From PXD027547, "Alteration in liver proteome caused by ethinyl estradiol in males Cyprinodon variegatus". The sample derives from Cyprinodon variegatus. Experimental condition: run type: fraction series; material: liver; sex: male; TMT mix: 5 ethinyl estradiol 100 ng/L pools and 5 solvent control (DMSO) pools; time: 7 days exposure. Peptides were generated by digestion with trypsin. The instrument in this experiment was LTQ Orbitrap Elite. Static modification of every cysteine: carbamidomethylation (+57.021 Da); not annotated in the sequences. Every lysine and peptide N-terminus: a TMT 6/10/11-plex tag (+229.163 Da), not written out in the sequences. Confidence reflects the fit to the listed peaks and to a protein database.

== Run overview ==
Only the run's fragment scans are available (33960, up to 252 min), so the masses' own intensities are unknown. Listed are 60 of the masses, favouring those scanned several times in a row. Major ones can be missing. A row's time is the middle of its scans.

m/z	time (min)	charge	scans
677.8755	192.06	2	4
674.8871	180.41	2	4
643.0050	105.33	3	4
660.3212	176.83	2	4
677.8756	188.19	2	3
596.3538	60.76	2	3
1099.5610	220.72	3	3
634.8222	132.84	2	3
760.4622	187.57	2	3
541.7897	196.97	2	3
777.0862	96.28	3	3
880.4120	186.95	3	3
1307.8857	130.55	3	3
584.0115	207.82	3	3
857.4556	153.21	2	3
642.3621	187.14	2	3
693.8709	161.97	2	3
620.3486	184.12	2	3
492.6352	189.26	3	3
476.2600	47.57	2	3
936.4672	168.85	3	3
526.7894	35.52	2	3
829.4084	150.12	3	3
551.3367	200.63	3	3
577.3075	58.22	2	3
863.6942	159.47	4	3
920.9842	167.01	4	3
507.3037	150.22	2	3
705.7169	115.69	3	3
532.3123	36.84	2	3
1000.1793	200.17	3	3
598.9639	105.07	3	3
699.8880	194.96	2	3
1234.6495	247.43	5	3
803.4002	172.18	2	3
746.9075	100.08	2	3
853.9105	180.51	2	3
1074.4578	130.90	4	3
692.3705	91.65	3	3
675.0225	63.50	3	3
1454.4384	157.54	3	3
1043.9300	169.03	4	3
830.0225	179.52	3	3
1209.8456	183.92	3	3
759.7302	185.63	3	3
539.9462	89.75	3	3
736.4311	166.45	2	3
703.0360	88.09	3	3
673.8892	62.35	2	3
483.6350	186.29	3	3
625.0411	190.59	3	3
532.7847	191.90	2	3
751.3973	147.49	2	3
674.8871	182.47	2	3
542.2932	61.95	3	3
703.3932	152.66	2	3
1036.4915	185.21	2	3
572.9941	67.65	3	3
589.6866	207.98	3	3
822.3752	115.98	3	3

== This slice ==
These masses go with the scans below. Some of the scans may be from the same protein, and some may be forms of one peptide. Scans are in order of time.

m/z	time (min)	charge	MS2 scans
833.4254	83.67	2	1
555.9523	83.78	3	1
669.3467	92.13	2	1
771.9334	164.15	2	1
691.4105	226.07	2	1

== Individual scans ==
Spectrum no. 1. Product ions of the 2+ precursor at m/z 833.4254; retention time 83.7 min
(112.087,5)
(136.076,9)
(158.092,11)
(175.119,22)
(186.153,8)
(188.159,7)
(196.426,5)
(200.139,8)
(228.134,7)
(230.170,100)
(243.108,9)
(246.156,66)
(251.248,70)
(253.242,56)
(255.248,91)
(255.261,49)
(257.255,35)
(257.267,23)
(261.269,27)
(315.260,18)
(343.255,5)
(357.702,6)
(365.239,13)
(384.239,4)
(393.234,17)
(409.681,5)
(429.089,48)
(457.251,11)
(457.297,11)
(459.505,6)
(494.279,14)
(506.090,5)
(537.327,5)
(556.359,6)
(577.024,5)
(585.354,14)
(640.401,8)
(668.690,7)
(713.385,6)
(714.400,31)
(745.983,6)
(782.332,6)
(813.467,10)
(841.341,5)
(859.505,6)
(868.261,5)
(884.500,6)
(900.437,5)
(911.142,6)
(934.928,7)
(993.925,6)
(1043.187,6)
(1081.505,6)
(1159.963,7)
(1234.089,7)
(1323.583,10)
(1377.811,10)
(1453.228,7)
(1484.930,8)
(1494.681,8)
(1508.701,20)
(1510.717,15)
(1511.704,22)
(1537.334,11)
Candidates, best first: {"INQEVAGYSGGDAR": "confident"}
From: Sorting and assembly machinery component 50 homolog, like (A0A3Q2EJB6)
Matched peaks: {"Imm-R-NH3": 112.09, "Imm-Y": 136.08, "y1-NH3": 158.09, "y1": 175.12, "internal-VAG": 228.13, "cleaved tag": 230.17, "y2": 246.16, "a1": 315.26, "b1": 343.26, "b2": 457.30, "b3": 585.35, "b4": 714.40, "y8": 782.33, "b5": 813.47, "b6": 884.50, "y11": 1081.51, "y13": 1323.58}

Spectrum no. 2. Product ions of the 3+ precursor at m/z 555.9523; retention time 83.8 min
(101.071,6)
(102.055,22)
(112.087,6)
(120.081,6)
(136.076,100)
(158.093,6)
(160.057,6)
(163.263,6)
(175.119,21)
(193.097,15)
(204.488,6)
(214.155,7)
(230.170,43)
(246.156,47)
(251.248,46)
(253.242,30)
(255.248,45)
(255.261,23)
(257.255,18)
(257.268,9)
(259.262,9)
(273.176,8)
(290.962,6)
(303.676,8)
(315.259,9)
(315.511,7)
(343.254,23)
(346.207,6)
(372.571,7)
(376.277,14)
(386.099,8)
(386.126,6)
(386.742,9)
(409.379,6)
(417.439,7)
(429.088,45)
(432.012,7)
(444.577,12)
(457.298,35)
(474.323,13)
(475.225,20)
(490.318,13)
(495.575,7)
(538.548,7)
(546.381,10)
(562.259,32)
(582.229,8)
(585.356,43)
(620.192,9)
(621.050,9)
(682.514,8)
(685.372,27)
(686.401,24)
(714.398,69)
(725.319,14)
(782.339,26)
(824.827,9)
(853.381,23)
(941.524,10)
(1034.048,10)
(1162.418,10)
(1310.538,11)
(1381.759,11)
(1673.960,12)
Same neutral mass as scan 1, at another charge and at about the same time. The peaks in common include that scan's b1, b2, b3, b4, y1, y2 and y8.
Candidates, best first: {"INQEVAGYSGGDAR": "confident"}
From: Sorting and assembly machinery component 50 homolog, like (A0A3Q2EJB6)
Matched peaks: {"Imm-Q": 101.07, "Imm-E": 102.06, "Imm-R-NH3": 112.09, "Imm-Y": 136.08, "y1-NH3": 158.09, "y1": 175.12, "cleaved tag": 230.17, "y2": 246.16, "a1": 315.26, "b1": 343.25, "b2": 457.30, "y5": 475.23, "y6": 562.26, "b3": 585.36, "a4": 686.40, "b4": 714.40, "y7": 725.32, "y8": 782.34, "y9": 853.38, "b7": 941.52}

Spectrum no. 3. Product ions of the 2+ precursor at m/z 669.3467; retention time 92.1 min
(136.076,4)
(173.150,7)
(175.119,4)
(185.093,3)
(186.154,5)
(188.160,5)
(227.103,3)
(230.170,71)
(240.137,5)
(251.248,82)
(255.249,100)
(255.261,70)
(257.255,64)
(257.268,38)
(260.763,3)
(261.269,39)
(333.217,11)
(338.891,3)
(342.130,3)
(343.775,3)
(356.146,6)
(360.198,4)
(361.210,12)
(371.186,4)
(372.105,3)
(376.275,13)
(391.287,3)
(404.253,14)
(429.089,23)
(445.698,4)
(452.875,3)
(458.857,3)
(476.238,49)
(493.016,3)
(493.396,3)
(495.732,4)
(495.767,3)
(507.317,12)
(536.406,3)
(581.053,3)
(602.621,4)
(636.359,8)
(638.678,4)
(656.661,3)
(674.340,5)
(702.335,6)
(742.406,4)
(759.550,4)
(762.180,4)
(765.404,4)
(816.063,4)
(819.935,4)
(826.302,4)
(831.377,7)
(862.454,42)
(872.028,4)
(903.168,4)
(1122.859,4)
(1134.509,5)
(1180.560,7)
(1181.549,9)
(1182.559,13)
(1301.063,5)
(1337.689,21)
Candidates, best first: {"MDPEEMK": "confident"}
From: Translocase of outer mitochondrial membrane 5 homolog (yeast) (A0A3Q2CVK4)
Matched peaks: {"cleaved tag": 230.17, "a1": 333.22, "b1": 361.21, "y1": 376.28, "b2": 476.24, "y2": 507.32, "y3": 636.36, "a4": 674.34, "b4": 702.34, "y4": 765.40, "b5": 831.38, "y5": 862.45, "precursor": 1337.69}

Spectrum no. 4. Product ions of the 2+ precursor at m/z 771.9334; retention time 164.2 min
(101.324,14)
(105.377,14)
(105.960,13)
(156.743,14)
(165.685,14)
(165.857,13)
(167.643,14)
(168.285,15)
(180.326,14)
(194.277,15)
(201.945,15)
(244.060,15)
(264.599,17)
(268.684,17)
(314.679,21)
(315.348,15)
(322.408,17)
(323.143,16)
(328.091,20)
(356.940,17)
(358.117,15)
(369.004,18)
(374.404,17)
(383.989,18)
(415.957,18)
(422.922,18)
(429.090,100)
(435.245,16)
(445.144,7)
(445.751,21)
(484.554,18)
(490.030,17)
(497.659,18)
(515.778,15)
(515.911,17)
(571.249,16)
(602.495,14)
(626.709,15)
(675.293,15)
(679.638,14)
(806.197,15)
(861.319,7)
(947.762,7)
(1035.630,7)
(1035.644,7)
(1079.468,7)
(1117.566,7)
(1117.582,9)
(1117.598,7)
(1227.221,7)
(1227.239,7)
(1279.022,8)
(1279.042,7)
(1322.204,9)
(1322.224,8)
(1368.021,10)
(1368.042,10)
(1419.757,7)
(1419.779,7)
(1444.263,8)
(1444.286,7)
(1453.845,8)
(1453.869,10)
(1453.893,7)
Candidates, best first: unidentified

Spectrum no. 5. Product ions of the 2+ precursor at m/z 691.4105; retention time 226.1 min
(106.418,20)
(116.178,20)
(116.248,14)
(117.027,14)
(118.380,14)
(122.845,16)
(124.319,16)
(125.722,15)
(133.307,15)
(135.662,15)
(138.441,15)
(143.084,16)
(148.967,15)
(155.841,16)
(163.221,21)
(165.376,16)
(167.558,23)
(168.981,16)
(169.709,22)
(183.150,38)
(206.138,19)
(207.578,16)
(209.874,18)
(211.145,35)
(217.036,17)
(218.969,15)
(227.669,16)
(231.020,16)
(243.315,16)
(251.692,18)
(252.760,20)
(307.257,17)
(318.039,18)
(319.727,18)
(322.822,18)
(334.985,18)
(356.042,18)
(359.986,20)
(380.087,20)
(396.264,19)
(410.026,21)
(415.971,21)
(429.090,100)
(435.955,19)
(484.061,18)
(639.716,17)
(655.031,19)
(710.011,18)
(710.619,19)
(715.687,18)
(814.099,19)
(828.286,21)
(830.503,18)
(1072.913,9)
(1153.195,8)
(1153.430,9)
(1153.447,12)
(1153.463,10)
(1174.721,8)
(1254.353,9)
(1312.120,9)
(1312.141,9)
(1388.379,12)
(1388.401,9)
Candidates, best first: none found

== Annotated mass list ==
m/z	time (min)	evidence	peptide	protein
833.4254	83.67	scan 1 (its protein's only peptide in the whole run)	INQEVAGYSGGDAR	Sorting and assembly machinery component 50 homolog, like (A0A3Q2EJB6) (rests on one peptide)
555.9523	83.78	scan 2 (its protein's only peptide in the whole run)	INQEVAGYSGGDAR	Sorting and assembly machinery component 50 homolog, like (A0A3Q2EJB6) (rests on one peptide)
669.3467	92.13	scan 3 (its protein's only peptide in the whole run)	MDPEEMK	Translocase of outer mitochondrial membrane 5 homolog (yeast) (A0A3Q2CVK4) (rests on one peptide)
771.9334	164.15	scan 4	unknown	-
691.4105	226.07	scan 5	unknown	-